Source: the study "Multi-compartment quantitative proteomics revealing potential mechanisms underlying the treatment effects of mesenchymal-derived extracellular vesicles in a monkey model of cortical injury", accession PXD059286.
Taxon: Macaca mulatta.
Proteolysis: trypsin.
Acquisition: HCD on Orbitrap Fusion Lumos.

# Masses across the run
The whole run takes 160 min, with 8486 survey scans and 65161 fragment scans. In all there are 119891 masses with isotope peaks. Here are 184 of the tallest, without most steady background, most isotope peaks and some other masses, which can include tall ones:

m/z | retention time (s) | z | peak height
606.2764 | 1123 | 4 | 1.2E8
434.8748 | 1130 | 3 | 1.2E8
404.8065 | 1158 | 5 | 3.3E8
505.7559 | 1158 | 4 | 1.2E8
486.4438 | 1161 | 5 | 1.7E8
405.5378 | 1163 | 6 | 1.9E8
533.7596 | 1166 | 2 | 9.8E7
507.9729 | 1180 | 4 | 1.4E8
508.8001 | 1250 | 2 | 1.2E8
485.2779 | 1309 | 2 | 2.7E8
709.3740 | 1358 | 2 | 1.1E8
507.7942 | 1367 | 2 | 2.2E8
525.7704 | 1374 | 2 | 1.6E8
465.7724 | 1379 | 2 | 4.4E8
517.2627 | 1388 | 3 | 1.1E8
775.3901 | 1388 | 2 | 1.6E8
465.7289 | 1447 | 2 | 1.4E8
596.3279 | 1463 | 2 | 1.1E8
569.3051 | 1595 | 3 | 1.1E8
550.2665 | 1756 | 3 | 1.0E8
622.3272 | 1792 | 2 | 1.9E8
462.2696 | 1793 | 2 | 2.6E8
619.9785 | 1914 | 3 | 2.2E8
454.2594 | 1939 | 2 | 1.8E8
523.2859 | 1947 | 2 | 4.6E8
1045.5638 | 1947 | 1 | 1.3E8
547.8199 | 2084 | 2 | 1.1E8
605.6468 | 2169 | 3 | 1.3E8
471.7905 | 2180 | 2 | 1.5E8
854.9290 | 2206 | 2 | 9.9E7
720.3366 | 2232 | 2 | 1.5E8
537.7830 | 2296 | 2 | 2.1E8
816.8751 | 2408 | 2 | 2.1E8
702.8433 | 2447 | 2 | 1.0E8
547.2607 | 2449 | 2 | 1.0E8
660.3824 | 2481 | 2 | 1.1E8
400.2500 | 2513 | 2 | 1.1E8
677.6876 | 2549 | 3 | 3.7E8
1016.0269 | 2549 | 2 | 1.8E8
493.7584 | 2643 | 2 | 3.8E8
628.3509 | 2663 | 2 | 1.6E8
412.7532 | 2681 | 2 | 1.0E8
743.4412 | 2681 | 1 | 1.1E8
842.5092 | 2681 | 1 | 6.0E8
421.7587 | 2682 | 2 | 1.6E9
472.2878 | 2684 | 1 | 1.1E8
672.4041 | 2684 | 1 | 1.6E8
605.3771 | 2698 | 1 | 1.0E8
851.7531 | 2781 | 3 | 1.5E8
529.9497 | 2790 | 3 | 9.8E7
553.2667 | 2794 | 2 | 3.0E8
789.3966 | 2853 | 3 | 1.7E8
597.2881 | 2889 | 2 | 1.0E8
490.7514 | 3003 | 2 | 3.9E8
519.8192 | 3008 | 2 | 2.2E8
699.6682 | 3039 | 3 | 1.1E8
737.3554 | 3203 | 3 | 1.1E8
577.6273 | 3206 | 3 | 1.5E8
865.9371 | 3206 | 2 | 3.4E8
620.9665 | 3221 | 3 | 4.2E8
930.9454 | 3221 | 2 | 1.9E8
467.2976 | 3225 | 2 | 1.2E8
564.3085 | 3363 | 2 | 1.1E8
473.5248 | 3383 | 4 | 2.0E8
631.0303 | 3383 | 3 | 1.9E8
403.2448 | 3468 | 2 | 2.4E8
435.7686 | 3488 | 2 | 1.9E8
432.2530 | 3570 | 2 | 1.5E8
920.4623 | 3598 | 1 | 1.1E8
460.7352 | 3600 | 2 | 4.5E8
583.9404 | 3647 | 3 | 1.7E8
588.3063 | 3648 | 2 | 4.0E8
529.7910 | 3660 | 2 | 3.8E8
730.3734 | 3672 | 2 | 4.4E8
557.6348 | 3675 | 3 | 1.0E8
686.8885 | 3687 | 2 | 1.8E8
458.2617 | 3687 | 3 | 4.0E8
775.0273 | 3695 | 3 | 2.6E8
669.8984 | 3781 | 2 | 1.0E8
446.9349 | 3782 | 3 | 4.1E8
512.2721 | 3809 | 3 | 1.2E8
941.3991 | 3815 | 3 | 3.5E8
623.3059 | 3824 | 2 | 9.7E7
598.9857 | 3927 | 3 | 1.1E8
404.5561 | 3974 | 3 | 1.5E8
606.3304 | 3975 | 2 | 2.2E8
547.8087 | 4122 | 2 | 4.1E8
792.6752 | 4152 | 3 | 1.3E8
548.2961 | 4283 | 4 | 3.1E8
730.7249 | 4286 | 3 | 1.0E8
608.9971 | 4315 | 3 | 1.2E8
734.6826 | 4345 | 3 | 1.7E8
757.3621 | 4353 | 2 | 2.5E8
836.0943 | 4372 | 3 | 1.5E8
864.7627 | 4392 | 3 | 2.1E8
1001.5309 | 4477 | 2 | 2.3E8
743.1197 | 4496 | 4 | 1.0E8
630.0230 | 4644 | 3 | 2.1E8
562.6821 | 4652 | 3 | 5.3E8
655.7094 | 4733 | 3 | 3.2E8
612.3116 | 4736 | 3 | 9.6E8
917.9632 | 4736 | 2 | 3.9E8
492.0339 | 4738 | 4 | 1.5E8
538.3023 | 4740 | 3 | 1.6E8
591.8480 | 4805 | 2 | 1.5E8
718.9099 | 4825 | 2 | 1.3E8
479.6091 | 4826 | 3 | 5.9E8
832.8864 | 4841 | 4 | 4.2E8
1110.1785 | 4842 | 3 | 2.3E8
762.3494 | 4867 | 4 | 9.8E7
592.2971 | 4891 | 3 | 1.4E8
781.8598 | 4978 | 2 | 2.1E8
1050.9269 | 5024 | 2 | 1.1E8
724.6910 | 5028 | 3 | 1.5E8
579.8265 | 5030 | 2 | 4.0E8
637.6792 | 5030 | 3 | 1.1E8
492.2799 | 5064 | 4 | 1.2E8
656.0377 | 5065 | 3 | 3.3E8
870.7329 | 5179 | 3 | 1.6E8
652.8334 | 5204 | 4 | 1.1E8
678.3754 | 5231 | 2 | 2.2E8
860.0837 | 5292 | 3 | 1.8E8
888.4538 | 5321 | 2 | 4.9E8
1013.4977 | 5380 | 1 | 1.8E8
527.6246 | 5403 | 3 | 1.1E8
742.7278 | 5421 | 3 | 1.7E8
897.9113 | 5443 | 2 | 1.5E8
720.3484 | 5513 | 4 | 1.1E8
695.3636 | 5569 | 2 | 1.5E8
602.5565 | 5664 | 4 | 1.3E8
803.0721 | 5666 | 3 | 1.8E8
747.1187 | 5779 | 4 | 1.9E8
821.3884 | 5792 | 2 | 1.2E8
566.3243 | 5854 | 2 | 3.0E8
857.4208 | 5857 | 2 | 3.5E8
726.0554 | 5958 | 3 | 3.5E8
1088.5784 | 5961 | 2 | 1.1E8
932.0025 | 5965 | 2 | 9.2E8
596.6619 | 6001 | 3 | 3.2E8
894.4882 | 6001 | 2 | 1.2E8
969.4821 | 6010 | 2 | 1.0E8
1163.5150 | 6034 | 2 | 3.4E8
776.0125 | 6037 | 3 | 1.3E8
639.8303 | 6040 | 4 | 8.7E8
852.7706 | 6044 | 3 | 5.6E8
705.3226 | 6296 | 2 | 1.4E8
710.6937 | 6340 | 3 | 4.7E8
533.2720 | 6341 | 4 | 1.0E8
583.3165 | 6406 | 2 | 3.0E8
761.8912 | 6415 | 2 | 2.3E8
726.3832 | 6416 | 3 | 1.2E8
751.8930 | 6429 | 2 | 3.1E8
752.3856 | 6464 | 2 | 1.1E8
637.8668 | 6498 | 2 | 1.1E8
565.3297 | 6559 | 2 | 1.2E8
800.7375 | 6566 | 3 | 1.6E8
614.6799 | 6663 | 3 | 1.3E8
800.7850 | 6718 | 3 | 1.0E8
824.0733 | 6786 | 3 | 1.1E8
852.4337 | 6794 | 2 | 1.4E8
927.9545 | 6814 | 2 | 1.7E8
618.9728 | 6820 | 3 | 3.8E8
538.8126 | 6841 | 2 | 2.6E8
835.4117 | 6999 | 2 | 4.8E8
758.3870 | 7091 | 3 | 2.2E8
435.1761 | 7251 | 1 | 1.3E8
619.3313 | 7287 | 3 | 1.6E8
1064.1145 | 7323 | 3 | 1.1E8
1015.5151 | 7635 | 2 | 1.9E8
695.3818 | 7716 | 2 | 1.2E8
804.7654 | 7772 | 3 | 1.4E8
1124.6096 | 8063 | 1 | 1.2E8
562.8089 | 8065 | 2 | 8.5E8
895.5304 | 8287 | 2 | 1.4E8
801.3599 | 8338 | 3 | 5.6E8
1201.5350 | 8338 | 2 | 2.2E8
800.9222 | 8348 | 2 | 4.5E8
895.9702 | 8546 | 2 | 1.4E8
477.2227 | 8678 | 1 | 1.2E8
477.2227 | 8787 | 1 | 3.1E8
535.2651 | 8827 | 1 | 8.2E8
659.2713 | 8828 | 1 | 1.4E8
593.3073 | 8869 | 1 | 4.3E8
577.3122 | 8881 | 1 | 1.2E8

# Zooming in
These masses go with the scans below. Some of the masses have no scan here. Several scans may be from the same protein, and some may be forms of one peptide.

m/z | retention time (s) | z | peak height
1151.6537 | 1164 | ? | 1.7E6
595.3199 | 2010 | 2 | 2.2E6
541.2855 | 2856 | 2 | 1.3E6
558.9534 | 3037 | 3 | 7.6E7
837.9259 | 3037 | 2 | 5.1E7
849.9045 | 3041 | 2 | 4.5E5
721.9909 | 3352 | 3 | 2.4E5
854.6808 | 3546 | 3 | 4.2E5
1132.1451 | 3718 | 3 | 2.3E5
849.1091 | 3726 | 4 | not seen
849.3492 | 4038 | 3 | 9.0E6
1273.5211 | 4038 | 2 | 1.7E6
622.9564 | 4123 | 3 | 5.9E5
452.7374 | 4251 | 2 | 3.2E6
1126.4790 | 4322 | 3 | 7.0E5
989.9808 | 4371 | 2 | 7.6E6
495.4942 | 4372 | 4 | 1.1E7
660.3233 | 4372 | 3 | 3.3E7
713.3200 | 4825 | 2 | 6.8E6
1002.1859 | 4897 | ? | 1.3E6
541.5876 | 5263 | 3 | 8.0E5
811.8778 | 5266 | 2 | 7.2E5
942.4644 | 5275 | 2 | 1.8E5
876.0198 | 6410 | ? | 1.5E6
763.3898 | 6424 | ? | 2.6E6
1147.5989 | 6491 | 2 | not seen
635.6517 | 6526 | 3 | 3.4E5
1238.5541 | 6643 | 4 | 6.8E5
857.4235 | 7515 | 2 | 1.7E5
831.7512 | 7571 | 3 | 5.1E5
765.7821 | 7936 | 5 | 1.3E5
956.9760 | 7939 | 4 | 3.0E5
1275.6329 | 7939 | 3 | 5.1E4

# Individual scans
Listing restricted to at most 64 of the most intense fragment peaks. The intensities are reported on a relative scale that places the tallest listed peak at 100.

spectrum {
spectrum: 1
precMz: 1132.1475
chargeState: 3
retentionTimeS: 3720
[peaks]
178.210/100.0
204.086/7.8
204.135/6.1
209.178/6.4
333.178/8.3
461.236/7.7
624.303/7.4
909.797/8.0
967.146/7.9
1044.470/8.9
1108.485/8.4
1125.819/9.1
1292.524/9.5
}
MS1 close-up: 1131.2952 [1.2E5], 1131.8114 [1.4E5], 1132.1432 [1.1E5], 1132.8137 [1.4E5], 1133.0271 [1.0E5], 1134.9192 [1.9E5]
Shortlist:
- FSPENTRM(+15.99)EPFYKADGESC(+57.02)SASMMYQEGK picked at isotope +1	0.45
Fragment ions:
204.135	y2
333.178	y3
461.236	y4
624.303	y5
1108.485	b9
1125.819	precursor-H2O 3+

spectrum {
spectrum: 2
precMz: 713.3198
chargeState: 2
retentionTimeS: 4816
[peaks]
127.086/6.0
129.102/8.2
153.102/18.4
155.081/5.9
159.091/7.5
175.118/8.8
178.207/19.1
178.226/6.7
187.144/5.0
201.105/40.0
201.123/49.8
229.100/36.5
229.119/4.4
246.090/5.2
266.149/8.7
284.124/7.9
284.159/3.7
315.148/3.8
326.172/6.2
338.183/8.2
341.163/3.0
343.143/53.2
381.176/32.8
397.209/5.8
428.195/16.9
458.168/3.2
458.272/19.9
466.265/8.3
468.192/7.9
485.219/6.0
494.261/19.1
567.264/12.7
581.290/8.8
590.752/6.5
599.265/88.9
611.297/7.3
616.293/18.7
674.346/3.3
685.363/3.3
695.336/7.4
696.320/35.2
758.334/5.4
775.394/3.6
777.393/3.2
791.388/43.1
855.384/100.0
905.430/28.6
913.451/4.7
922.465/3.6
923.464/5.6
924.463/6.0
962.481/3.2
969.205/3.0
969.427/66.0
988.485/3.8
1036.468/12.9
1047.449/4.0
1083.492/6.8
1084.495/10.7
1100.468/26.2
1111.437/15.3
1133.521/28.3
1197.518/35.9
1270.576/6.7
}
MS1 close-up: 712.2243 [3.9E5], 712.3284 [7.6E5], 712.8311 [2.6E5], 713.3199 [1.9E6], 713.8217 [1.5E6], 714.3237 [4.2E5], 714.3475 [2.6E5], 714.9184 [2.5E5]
Shortlist:
- DIPMNPM(+15.99)C(+57.02)IYR	0.99
Fragment ions:
175.118	y1
338.183	y2
611.297	y4
758.334	y5
855.384	y6
428.195	y6 2+
969.427	y7
485.219	y7 2+
1100.468	y8
1197.518	y9
599.265	y9 2+
229.119	b2
326.172	b3
791.388	y6-CH4SO
905.430	y7-CH4SO
1036.468	y8-CH4SO
1133.521	y9-CH4SO
567.264	y9-CH4SO 2+
590.752	y9-NH3 2+
201.123	a2
201.105	PM-CO internal
229.100	PM internal
246.090	MN internal
343.143	PMN internal
Another precursor seems to contribute: GPWC(+57.02)FTTDPSVR, 2+, precursor 711.83. Ions: b2 155.081, b3 341.163, y4 458.272, y6 674.346, y7 775.394, y8 922.465

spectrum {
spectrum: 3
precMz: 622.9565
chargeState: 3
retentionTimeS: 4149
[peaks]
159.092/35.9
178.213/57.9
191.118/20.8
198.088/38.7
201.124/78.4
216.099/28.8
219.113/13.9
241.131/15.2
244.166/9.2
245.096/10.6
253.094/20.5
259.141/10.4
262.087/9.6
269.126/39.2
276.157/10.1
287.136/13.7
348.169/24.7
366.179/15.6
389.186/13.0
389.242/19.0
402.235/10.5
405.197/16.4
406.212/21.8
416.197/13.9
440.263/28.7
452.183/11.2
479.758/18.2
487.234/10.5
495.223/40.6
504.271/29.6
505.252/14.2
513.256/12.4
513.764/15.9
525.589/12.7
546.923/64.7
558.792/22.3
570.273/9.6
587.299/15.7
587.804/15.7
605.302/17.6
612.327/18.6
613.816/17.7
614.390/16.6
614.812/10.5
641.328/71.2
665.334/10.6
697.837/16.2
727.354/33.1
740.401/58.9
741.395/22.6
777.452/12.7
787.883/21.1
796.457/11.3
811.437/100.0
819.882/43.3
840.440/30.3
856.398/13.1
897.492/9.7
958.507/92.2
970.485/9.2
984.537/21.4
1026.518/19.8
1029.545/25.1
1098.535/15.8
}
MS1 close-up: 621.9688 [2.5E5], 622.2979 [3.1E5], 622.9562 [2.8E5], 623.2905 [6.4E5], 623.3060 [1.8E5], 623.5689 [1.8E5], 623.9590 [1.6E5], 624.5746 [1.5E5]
Shortlist:
- DIPM(+15.99)NPMC(+57.02)IYRSPEK	0.50
- DIPMNPM(+15.99)C(+57.02)IYRSPEK	0.10
The site of the modification is ambiguous.
Fragment ions for the leading candidate:
276.157	y2
697.837	y11 2+
819.882	y13 2+
546.923	y13 3+
201.124	a2

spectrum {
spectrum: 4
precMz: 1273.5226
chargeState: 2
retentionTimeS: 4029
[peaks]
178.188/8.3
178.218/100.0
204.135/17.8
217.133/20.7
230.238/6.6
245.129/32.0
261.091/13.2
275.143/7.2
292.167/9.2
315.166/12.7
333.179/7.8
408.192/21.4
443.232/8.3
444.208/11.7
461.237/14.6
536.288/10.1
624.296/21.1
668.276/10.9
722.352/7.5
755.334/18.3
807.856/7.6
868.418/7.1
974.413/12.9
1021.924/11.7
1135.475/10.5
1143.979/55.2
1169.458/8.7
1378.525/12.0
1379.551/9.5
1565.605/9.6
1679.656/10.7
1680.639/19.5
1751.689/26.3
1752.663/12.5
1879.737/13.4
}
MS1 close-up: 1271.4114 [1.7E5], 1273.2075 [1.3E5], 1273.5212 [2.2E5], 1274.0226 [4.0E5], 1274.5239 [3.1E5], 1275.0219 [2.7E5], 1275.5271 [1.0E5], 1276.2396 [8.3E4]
Shortlist:
- MEPFYKADGESC(+57.02)SASMMYQEGK	0.90
Fragment ions:
204.135	y2
333.179	y3
461.237	y4
624.296	y5
755.334	y6
1378.525	y12
1679.656	y15
261.091	b2
668.276	b5
315.166	y3-H2O
443.232	y4-H2O
444.208	y4-NH3
408.192	PFY internal
536.288	PFYK internal
722.352	PFYKAD internal

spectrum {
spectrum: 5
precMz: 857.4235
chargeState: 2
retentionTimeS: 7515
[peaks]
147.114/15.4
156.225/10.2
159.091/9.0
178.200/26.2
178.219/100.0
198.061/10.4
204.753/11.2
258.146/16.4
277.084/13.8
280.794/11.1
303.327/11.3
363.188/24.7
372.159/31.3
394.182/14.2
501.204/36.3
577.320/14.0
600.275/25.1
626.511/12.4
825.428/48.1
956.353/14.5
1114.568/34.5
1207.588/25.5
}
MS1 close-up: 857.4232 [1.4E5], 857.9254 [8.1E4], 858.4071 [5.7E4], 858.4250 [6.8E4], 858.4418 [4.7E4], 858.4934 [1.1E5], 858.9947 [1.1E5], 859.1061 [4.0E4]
Shortlist:
- (-17.03)-QLM(+15.99)EVFKFDTISEK	0.90
Fragment ions:
147.114	y1
363.188	y3
577.320	y5
1114.568	y9
372.159	b3
501.204	b4
600.275	b5
258.146	y2-H2O
825.428	precursor-CH4SO 2+

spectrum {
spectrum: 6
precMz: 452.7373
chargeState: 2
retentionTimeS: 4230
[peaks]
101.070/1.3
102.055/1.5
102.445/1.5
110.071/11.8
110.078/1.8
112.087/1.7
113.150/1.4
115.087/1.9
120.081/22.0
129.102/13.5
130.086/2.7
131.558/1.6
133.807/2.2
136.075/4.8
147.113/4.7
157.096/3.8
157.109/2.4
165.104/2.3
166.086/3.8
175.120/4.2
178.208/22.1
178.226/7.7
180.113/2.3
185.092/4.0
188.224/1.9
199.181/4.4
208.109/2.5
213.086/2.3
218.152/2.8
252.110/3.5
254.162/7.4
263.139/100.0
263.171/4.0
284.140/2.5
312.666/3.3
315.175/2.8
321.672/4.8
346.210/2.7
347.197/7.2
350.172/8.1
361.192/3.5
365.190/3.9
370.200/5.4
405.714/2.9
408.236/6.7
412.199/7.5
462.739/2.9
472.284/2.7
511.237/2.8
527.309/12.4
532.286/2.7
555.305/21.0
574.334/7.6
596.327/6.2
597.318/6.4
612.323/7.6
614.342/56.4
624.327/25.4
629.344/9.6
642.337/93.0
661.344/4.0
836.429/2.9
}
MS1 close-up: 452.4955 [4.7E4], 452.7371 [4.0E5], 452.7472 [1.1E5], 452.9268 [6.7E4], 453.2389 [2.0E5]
Shortlist: no peptide assigned

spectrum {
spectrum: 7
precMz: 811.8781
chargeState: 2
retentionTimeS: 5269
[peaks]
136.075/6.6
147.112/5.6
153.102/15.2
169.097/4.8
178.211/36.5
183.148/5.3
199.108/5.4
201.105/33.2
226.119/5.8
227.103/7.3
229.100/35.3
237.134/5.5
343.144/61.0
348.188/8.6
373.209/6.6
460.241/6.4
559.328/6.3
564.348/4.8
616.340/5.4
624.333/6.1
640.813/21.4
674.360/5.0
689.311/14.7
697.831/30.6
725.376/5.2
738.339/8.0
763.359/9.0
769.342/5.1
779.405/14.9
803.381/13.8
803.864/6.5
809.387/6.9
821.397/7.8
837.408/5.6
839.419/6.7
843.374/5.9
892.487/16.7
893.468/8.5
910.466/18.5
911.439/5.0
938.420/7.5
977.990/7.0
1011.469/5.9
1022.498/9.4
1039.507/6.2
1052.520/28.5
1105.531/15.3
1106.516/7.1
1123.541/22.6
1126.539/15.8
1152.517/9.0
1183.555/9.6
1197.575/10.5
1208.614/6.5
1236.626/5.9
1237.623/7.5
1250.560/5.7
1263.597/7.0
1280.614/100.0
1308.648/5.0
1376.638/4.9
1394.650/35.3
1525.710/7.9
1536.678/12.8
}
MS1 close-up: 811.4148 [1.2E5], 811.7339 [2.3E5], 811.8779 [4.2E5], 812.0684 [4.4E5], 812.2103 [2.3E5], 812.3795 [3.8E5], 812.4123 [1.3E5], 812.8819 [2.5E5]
Shortlist:
- PMNPMC(+57.02)IYRSPEK	0.99
Fragment ions:
147.112	y1
373.209	y3
460.241	y4
616.340	y5
779.405	y6
892.487	y7
1052.520	y8
1183.555	y9
1280.614	y10
640.813	y10 2+
1394.650	y11
697.831	y11 2+
1525.710	y12
763.359	y12 2+
229.100	b2
343.144	b3
1250.560	b10
1263.597	y10-NH3
1376.638	y11-H2O
689.311	y11-NH3 2+
201.105	a2
199.108	PE-CO internal
227.103	PE internal
136.075	Imm-Y

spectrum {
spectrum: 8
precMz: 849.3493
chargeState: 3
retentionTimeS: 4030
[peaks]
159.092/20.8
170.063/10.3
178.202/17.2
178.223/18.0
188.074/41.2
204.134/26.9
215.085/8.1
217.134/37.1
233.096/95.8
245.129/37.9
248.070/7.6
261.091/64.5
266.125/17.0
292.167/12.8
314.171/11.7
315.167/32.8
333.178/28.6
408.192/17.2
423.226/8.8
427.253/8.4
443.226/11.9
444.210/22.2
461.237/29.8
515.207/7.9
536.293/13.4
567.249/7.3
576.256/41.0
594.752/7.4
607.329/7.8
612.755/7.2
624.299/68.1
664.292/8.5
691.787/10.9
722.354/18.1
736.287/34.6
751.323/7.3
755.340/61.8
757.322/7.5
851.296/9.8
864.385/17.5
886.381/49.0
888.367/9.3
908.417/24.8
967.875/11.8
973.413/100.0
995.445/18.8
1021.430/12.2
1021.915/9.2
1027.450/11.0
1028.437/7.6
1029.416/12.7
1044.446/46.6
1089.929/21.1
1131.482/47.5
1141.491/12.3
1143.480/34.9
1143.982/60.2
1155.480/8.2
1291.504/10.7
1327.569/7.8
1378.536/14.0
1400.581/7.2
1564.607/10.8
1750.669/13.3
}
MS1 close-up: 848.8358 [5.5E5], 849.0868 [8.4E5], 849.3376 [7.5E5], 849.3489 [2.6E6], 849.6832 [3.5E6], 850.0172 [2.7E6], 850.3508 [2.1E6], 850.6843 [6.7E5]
Same neutral mass as scan 4, in a different charge state and at about the same time. The peaks in common include that scan's b2, y2, y3, y4, y5, y6 and y12.
Shortlist:
- MEPFYKADGESC(+57.02)SASMMYQEGK	0.99
Fragment ions:
204.134	y2
333.178	y3
461.237	y4
624.299	y5
755.340	y6
886.381	y7
973.413	y8
1044.446	y9
1131.482	y10
1291.504	y11
1378.536	y12
1564.607	y14
1750.669	y16
1143.480	y20 2+
261.091	b2
315.167	y3-H2O
443.226	y4-H2O
444.210	y4-NH3
233.096	a2
217.134	PF-CO internal
245.129	PF internal
248.070	SC(+57.02) internal
292.167	YK internal
408.192	PFY internal
607.329	PFYKA internal
722.354	PFYKAD internal
1143.982	y20 2+ isotope
Another precursor seems to contribute: HQSAC(+57.02)KDSDWPFC(+57.02)SDEDWNYKC(+57.02)PSGC(+57.02)R, 4+, precursor 848.84. Ions: b2 266.125, y5 576.256, y6 736.287, y7 864.385, y8 1027.450, y9 1141.491, y10 1327.569

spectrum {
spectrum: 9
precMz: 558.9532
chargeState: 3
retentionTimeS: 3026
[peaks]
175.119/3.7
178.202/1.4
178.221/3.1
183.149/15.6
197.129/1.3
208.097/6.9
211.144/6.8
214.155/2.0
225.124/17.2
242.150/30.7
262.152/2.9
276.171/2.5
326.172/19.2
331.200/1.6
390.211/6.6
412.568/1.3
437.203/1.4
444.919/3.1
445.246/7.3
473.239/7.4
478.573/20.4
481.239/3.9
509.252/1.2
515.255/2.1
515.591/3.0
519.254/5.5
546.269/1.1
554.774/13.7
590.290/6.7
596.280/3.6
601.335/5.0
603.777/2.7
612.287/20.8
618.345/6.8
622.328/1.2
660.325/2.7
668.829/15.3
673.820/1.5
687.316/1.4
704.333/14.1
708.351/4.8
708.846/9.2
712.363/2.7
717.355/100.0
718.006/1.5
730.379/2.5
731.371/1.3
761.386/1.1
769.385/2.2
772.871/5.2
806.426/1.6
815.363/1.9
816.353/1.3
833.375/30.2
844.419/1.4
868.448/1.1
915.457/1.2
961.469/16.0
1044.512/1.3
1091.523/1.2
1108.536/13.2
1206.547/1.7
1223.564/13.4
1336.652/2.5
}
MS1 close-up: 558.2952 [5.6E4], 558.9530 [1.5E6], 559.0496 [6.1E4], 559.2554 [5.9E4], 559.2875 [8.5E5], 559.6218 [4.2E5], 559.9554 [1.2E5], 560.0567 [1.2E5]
Shortlist:
- LQPLDFKENAEQSR	0.99
Fragment ions:
175.119	y1
262.152	y2
390.211	y3
519.254	y4
590.290	y5
704.333	y6
833.375	y7
961.469	y8
481.239	y8 2+
1108.536	y9
554.774	y9 2+
1223.564	y10
612.287	y10 2+
1336.652	y11
668.829	y11 2+
717.355	y12 2+
478.573	y12 3+
242.150	b2
815.363	y7-H2O
816.353	y7-NH3
1206.547	y10-NH3
603.777	y10-NH3 2+
708.351	y12-H2O 2+
708.846	y12-NH3 2+
772.871	y13-NH3 2+
225.124	b2-NH3
214.155	a2
183.149	PL-CO internal
211.144	PL internal
276.171	FK internal
326.172	PLD internal
473.239	PLDF internal
601.335	PLDFK internal
730.379	PLDFKE internal

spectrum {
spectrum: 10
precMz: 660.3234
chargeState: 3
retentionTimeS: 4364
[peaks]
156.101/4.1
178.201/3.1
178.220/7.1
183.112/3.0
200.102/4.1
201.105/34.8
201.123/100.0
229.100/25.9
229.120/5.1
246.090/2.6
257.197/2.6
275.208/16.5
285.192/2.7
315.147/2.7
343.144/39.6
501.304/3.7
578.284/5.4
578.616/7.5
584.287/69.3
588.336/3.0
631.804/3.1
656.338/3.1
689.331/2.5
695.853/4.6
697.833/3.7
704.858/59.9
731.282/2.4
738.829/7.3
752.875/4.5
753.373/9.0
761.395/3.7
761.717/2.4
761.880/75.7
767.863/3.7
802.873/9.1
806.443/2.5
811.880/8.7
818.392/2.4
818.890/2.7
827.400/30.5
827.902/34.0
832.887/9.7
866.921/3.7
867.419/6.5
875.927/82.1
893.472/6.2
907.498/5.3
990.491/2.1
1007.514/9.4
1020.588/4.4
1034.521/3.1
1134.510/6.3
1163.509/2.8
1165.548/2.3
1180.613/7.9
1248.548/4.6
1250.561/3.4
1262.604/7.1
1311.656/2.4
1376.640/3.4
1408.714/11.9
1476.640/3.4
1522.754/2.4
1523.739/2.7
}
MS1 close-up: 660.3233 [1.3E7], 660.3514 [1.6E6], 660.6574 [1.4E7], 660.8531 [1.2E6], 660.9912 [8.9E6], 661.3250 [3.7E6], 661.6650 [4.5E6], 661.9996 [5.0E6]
Compared with scan 2, this peptide measures about 553.32 Da heavier. Shared peaks include scan 2's b2. Moved by the same mass, divided by the ion's charge: that scan's y5 to 1311.656 (y10 here), y6 to 1408.714 (y11 here), y6 2+ to 704.858 (y11 2+ here), y7 to 1522.754 (y12 here), y7 2+ to 761.880 (y12 2+ here).
Shortlist:
- DIPMNPMC(+57.02)IYRSPEKK	0.99
Fragment ions:
275.208	y2
501.304	y4
588.336	y5
907.498	y7
1020.588	y8
1180.613	y9
1311.656	y10
656.338	y10 2+
1408.714	y11
704.858	y11 2+
1522.754	y12
761.880	y12 2+
827.400	y13 2+
875.927	y14 2+
584.287	y14 3+
229.120	b2
257.197	y2-H2O
695.853	y11-H2O 2+
752.875	y12-H2O 2+
753.373	y12-NH3 2+
818.392	y13-H2O 2+
818.890	y13-NH3 2+
866.921	y14-H2O 2+
867.419	y14-NH3 2+
201.123	a2
201.105	PM-CO internal
229.100	PM internal
246.090	MN internal
343.144	PMN internal
827.902	y13 2+ isotope
Another precursor seems to contribute: AGALNSNDAFVLK, 2+, precursor 660.35. Ions: b3 200.102, y7 806.443, y8 893.472, y9 1007.514

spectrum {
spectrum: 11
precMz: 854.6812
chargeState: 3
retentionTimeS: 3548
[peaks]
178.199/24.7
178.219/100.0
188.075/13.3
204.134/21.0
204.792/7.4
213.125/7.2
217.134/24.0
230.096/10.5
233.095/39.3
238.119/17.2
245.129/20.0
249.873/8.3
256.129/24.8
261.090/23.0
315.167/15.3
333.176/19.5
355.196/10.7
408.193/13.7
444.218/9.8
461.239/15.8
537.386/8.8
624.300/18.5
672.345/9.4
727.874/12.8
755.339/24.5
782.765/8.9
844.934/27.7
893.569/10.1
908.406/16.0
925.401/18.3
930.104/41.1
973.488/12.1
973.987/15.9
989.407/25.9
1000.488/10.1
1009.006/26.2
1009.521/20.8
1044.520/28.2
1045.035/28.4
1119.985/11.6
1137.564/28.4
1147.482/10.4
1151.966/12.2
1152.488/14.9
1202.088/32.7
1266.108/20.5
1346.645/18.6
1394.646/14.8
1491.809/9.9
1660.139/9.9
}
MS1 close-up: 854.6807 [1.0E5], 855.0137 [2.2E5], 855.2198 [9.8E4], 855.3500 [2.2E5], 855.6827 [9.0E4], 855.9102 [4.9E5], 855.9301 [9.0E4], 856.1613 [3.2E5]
Relative to scan 4, this peptide measures about 15.99 Da heavier. Shared peaks include that scan's b2, y2, y3, y4, y5 and y6.
Shortlist:
- MEPFYKADGESC(+57.02)SASM(+15.99)MYQEGK	0.85
Fragment ions:
204.134	y2
333.176	y3
461.239	y4
624.300	y5
755.339	y6
989.407	y8
1147.482	y10
261.090	b2
315.167	y3-H2O
233.095	a2
408.193	PFY internal

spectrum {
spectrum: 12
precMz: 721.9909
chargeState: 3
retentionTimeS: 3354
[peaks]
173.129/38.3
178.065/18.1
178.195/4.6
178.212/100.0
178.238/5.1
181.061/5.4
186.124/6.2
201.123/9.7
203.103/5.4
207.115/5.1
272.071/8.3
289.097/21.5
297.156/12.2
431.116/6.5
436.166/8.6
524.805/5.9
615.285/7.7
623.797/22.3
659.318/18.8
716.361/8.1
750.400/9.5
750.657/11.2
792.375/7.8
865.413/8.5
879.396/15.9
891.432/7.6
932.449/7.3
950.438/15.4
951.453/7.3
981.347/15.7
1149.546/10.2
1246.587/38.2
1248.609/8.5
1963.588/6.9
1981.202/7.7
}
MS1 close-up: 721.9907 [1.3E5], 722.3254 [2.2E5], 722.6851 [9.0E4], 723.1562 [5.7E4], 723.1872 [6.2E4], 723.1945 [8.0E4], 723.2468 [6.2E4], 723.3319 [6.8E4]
Shortlist:
- C(+57.02)QFFTYAPAQASC(+57.02)NEGKGK	0.90
Fragment ions:
792.375	y7
879.396	y8
950.438	y9
1246.587	y12
623.797	y12 2+
659.318	y13 2+
289.097	b2
436.166	b3
186.124	y2-H2O
615.285	y12-NH3 2+
272.071	b2-NH3
297.156	PAQ internal

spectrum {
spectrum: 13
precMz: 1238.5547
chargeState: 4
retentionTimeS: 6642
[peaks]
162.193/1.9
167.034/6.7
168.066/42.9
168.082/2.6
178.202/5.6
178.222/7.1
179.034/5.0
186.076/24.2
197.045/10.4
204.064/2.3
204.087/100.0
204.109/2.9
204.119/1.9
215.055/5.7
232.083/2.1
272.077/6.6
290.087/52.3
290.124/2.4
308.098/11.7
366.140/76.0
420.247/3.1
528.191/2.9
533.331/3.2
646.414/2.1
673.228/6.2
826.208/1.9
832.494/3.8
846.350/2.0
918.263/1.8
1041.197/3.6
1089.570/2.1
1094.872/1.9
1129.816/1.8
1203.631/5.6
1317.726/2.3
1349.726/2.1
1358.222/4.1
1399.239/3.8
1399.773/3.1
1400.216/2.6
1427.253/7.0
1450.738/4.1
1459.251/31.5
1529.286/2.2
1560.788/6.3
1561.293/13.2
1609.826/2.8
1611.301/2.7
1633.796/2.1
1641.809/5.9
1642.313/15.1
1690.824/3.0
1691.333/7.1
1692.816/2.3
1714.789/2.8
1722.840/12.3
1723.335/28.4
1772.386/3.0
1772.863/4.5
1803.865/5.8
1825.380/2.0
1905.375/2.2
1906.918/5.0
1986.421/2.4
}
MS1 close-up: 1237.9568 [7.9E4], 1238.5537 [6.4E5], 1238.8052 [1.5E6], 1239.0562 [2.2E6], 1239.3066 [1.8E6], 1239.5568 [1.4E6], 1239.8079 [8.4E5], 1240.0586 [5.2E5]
Shortlist: not identified

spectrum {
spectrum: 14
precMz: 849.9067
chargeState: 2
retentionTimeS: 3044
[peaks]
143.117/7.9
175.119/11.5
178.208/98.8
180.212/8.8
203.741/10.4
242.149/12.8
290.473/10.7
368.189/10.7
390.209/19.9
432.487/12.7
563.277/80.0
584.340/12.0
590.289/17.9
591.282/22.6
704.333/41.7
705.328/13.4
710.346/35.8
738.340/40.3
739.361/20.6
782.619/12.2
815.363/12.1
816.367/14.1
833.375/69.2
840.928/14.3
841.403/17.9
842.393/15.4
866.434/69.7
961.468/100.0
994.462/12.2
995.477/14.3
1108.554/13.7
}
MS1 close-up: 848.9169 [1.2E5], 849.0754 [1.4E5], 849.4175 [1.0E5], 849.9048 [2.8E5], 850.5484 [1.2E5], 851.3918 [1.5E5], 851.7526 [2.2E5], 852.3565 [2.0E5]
Against scan 9, this peptide measures about 23.96 Da heavier. Recurring here: scan 9's b2, y1, y3, y5, y6, y7 and y8.
Shortlist:
- LQPLDFKENAEQSR with an aluminium ion in place of three protons (+23.958 Da) (unlocalised)	0.90
Fragment ions:
175.119	y1
390.209	y3
590.289	y5
704.333	y6
833.375	y7
961.468	y8
242.149	b2
738.340	b6
866.434	b7
995.477	b8
815.363	y7-H2O
710.346	a6

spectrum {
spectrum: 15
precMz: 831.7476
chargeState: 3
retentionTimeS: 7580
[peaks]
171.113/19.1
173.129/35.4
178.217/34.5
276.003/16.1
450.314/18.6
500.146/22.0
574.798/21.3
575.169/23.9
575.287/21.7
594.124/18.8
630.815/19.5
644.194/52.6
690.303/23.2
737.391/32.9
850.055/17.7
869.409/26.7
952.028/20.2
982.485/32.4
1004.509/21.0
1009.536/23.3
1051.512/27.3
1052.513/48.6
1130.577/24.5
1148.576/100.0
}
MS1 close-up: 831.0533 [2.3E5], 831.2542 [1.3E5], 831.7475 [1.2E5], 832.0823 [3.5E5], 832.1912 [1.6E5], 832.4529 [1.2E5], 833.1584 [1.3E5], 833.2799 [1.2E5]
Shortlist:
- KAFC(+57.02)SFQIYTVPWQGTMTLSK	0.90
Fragment ions:
737.391	y7
1051.512	y9
1148.576	y10
574.798	y10 2+
869.409	b7
982.485	b8
1130.577	y10-H2O

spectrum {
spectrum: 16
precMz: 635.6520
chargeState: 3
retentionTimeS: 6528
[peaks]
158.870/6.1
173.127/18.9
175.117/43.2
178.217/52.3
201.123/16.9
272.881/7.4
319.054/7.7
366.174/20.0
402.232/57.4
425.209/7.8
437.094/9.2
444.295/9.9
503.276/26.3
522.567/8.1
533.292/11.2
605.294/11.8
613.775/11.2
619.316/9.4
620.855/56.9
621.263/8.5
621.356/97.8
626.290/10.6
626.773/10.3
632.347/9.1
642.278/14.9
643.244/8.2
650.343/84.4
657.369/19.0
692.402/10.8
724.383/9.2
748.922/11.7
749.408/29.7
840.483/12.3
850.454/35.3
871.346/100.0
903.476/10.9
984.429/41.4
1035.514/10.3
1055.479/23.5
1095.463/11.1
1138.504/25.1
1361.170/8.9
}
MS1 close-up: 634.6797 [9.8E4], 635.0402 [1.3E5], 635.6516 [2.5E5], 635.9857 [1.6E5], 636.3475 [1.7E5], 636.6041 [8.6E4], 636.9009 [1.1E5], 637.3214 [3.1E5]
Shortlist:
- DIHFEGGDIATVFTPSAK	0.99
Fragment ions:
402.232	y4
503.276	y5
650.343	y6
749.408	y7
850.454	y8
366.174	b3
642.278	b5
871.346	b8
984.429	b9
1055.479	b10
903.476	y9-H2O
1138.504	b11-H2O
201.123	a2

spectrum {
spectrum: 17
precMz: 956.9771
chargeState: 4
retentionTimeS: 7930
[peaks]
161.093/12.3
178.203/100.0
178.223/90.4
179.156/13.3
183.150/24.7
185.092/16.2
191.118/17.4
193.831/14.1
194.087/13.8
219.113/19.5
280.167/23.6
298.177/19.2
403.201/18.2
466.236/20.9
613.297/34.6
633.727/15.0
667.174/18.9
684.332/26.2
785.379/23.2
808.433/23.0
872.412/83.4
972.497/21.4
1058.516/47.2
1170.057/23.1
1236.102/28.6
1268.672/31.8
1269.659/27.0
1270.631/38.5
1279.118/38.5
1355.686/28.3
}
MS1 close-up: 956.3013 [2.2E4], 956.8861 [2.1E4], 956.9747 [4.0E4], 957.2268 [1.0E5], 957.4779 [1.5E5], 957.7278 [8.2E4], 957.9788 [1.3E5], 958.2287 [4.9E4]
Shortlist:
- FATTFYQHLADSKNDKDNIFLSPLSVSTAFAM(+15.99)TK	0.90
Fragment ions:
466.236	y4
613.297	y5
684.332	y6
785.379	y7
872.412	y8
1058.516	y10
1268.672	y12
1355.686	y13
808.433	y15 2+
219.113	b2
1279.118	b22 2+
403.201	b4-H2O
1170.057	b20-H2O 2+
1270.631	b22-NH3 2+
191.118	a2
185.092	SP internal
280.167	LSP-H2O internal
298.177	LSP internal

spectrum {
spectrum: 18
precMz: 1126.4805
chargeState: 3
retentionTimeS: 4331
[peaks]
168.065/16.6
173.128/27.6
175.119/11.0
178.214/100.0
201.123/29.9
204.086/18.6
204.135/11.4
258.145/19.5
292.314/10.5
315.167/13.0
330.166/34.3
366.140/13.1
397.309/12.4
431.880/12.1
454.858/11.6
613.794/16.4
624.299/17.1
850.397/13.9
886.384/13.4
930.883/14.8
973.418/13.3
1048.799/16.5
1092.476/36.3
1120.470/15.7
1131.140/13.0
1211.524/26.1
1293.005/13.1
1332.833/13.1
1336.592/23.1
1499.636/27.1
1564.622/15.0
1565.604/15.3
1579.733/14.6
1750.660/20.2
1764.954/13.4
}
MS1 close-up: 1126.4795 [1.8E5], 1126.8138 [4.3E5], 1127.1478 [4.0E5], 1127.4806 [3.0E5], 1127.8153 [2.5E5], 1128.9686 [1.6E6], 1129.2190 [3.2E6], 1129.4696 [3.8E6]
Compared with scan 4, the neutral mass is about 831.39 Da heavier. Recurring here: scan 4's y2 and y5. Shifted by that mass: that scan's b2 to 1092.476 (b9 here), b5 to 1499.636 (b12 here).
Shortlist:
- FSPENTRMEPFYKADGESC(+57.02)SASMMYQEGK	0.90
Fragment ions:
204.135	y2
624.299	y5
886.384	y7
973.418	y8
1564.622	y14
1750.660	y16
1092.476	b9
1336.592	b11
1499.636	b12
315.167	y3-H2O
930.883	y17-H2O 2+
1120.470	precursor-H2O 3+

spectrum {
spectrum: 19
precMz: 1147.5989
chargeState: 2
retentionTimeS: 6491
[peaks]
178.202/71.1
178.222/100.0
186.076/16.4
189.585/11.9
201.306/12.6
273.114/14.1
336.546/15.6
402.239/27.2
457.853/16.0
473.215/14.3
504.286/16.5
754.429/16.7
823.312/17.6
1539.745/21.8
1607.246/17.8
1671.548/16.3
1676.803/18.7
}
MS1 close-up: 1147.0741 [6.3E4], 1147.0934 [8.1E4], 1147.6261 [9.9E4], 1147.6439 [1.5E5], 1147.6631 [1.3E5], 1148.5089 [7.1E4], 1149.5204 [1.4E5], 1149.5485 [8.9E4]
Shortlist:
- LFKDIHFEGGDIATVFTPSAK picked at isotope +1	0.60
Fragment ions:
402.239	y4
1539.745	y15
1676.803	y16
504.286	b4
754.429	b6

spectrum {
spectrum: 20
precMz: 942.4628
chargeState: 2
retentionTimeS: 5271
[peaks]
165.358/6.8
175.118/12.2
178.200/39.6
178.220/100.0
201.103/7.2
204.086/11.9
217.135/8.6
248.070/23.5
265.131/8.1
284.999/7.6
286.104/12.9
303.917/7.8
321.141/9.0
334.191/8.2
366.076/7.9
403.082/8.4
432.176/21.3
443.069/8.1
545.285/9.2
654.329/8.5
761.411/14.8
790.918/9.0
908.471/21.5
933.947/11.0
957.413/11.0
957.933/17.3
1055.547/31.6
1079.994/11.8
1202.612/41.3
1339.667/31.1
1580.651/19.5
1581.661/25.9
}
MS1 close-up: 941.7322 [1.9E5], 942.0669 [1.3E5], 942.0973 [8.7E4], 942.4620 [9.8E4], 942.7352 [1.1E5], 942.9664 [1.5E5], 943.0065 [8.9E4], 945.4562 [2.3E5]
Shortlist:
- TSDQIHFFFAKLNC(+57.02)R	0.99
Fragment ions:
175.118	y1
761.411	y6
908.471	y7
1055.547	y8
1202.612	y9
1339.667	y10
790.918	y12 2+
432.176	b4
286.104	b3-H2O
933.947	precursor-NH3 2+
545.285	IHFF internal

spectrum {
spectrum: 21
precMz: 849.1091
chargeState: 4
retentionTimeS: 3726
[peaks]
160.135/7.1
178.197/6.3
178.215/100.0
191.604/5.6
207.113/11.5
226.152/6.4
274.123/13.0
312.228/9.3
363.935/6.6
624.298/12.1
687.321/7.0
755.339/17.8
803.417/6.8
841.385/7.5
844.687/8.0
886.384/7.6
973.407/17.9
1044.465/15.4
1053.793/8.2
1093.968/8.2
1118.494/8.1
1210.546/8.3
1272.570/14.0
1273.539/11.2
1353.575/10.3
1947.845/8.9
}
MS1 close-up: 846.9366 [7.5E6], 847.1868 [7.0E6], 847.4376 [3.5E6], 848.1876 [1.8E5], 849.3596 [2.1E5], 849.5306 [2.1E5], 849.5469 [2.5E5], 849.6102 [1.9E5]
Compared with scan 18, this peptide measures about 15.99 Da heavier. The peaks in common include that scan's y5, y7 and y8.
Shortlist:
- FSPENTRM(+15.99)EPFYKADGESC(+57.02)SASMMYQEGK	0.60
Fragment ions:
624.298	y5
755.339	y6
886.384	y7
973.407	y8
1044.465	y9
1053.793	y27 3+
207.113	a2

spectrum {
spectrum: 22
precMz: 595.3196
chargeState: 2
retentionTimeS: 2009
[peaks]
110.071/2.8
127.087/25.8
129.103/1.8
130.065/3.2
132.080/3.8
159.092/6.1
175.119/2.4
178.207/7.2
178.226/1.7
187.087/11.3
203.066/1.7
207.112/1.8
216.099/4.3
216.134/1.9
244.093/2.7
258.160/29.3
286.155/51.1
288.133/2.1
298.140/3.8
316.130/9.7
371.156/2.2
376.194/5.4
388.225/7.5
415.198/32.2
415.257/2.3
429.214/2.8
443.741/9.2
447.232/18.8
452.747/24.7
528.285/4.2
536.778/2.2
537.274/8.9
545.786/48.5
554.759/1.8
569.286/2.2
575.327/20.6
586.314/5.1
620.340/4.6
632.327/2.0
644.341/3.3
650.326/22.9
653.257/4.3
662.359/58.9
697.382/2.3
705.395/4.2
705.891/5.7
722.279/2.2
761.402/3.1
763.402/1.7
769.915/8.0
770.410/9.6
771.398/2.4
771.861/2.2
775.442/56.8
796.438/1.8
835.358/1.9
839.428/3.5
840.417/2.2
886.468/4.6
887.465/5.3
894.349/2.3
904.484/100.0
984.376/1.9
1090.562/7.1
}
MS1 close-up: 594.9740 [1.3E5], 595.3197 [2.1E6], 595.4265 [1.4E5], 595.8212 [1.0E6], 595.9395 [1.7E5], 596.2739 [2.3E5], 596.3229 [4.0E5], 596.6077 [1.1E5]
Shortlist:
- VWELSKANSR	0.99
Fragment ions:
175.119	y1
376.194	y3
447.232	y4
575.327	y5
662.359	y6
775.442	y7
388.225	y7 2+
904.484	y8
452.747	y8 2+
1090.562	y9
545.786	y9 2+
286.155	b2
415.198	b3
528.285	b4
886.468	y8-H2O
887.465	y8-NH3
443.741	y8-H2O 2+
536.778	y9-H2O 2+
537.274	y9-NH3 2+
796.438	b7-H2O
258.160	a2
586.314	precursor-H2O 2+
216.134	SK internal
288.133	WE-CO internal
316.130	WE internal
429.214	WEL internal
159.092	Imm-W

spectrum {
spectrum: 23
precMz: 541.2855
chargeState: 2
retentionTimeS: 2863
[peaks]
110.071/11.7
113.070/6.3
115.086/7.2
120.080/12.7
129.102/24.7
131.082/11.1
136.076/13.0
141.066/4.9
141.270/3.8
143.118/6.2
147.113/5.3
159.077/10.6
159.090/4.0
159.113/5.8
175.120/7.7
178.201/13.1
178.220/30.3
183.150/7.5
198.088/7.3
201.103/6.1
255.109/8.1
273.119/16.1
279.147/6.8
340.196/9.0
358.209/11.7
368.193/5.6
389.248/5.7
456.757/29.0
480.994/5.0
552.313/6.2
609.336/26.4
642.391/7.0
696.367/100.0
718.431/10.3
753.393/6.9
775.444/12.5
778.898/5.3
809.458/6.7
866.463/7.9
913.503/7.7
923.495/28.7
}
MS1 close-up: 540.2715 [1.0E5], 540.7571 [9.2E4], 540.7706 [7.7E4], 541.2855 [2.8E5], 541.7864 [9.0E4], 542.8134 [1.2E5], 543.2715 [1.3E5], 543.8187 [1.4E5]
Shortlist:
- GTGGISGYTLR	0.99
Fragment ions:
175.120	y1
389.248	y3
552.313	y4
609.336	y5
696.367	y6
809.458	y7
866.463	y8
923.495	y9
159.077	b2
273.119	b4
141.066	b2-H2O
198.088	b3-H2O
255.109	b4-H2O
368.193	b5-H2O
131.082	a2
136.076	Imm-Y

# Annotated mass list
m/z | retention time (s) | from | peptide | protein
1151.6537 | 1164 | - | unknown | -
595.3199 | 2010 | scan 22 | VWELSKANSR | SERPINC1
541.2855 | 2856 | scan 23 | GTGGISGYTLR | F11
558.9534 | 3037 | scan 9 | LQPLDFKENAEQSR | SERPINC1
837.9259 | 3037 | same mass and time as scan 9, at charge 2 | LQPLDFKENAEQSR | SERPINC1
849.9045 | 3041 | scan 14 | LQPLDFKENAEQSR with an aluminium ion in place of three protons (+23.958 Da) (unlocalised) | SERPINC1
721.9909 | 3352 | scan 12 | C(+57.02)QFFTYAPAQASC(+57.02)NEGKGK | F11
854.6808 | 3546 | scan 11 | MEPFYKADGESC(+57.02)SASM(+15.99)MYQEGK | SERPINC1
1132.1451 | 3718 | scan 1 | FSPENTRM(+15.99)EPFYKADGESC(+57.02)SASMMYQEGK picked at isotope +1 (only a guess) | SERPINC1, if the peptide is right
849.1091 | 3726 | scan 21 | FSPENTRM(+15.99)EPFYKADGESC(+57.02)SASMMYQEGK (uncertain) | SERPINC1, if the peptide is right
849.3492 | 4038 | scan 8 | MEPFYKADGESC(+57.02)SASMMYQEGK | SERPINC1
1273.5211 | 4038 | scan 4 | MEPFYKADGESC(+57.02)SASMMYQEGK | SERPINC1
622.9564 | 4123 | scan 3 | DIPM(+15.99)NPMC(+57.02)IYRSPEK (only a guess) | SERPINC1, if the peptide is right
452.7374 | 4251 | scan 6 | unknown | -
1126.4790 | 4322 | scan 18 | FSPENTRMEPFYKADGESC(+57.02)SASMMYQEGK | SERPINC1
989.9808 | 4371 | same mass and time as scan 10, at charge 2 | DIPMNPMC(+57.02)IYRSPEKK | SERPINC1
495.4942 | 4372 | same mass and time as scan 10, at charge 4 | DIPMNPMC(+57.02)IYRSPEKK | SERPINC1
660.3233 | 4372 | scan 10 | DIPMNPMC(+57.02)IYRSPEKK | SERPINC1
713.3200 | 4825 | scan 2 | DIPMNPM(+15.99)C(+57.02)IYR | SERPINC1
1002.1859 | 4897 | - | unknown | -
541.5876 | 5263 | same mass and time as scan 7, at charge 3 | PMNPMC(+57.02)IYRSPEK | SERPINC1
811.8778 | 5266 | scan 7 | PMNPMC(+57.02)IYRSPEK | SERPINC1
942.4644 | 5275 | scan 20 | TSDQIHFFFAKLNC(+57.02)R | SERPINC1
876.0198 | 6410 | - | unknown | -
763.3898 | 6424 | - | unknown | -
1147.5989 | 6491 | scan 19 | LFKDIHFEGGDIATVFTPSAK picked at isotope +1 (uncertain) | F11, if the peptide is right
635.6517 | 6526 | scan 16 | DIHFEGGDIATVFTPSAK | F11
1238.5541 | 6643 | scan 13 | unknown | -
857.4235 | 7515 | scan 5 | (-17.03)-QLM(+15.99)EVFKFDTISEK | SERPINC1
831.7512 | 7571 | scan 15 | KAFC(+57.02)SFQIYTVPWQGTMTLSK | CST3
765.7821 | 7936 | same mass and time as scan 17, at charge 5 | FATTFYQHLADSKNDKDNIFLSPLSVSTAFAM(+15.99)TK | SERPINC1
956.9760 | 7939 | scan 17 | FATTFYQHLADSKNDKDNIFLSPLSVSTAFAM(+15.99)TK | SERPINC1
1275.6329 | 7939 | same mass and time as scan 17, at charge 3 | FATTFYQHLADSKNDKDNIFLSPLSVSTAFAM(+15.99)TK | SERPINC1

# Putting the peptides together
- Scans 2, 4, 5, 7, 8, 9, 10, 11, 14, 17, 18, 20 and 22: 10 peptides of Antithrombin-III (SERPINC1, A0N066). These scans cover residues 46-61, 80-123, 133-161, 202-215 and 261-289 of its 464 residues. Scans 1, 3 and 21 may belong here too.
- Scans 12, 16 and 23: 3 peptides of Coagulation factor XI (F11, F6PJ95). These scans cover residues 27-44, 327-345 and 362-372 of its 625 residues. Scan 19 may belong here too.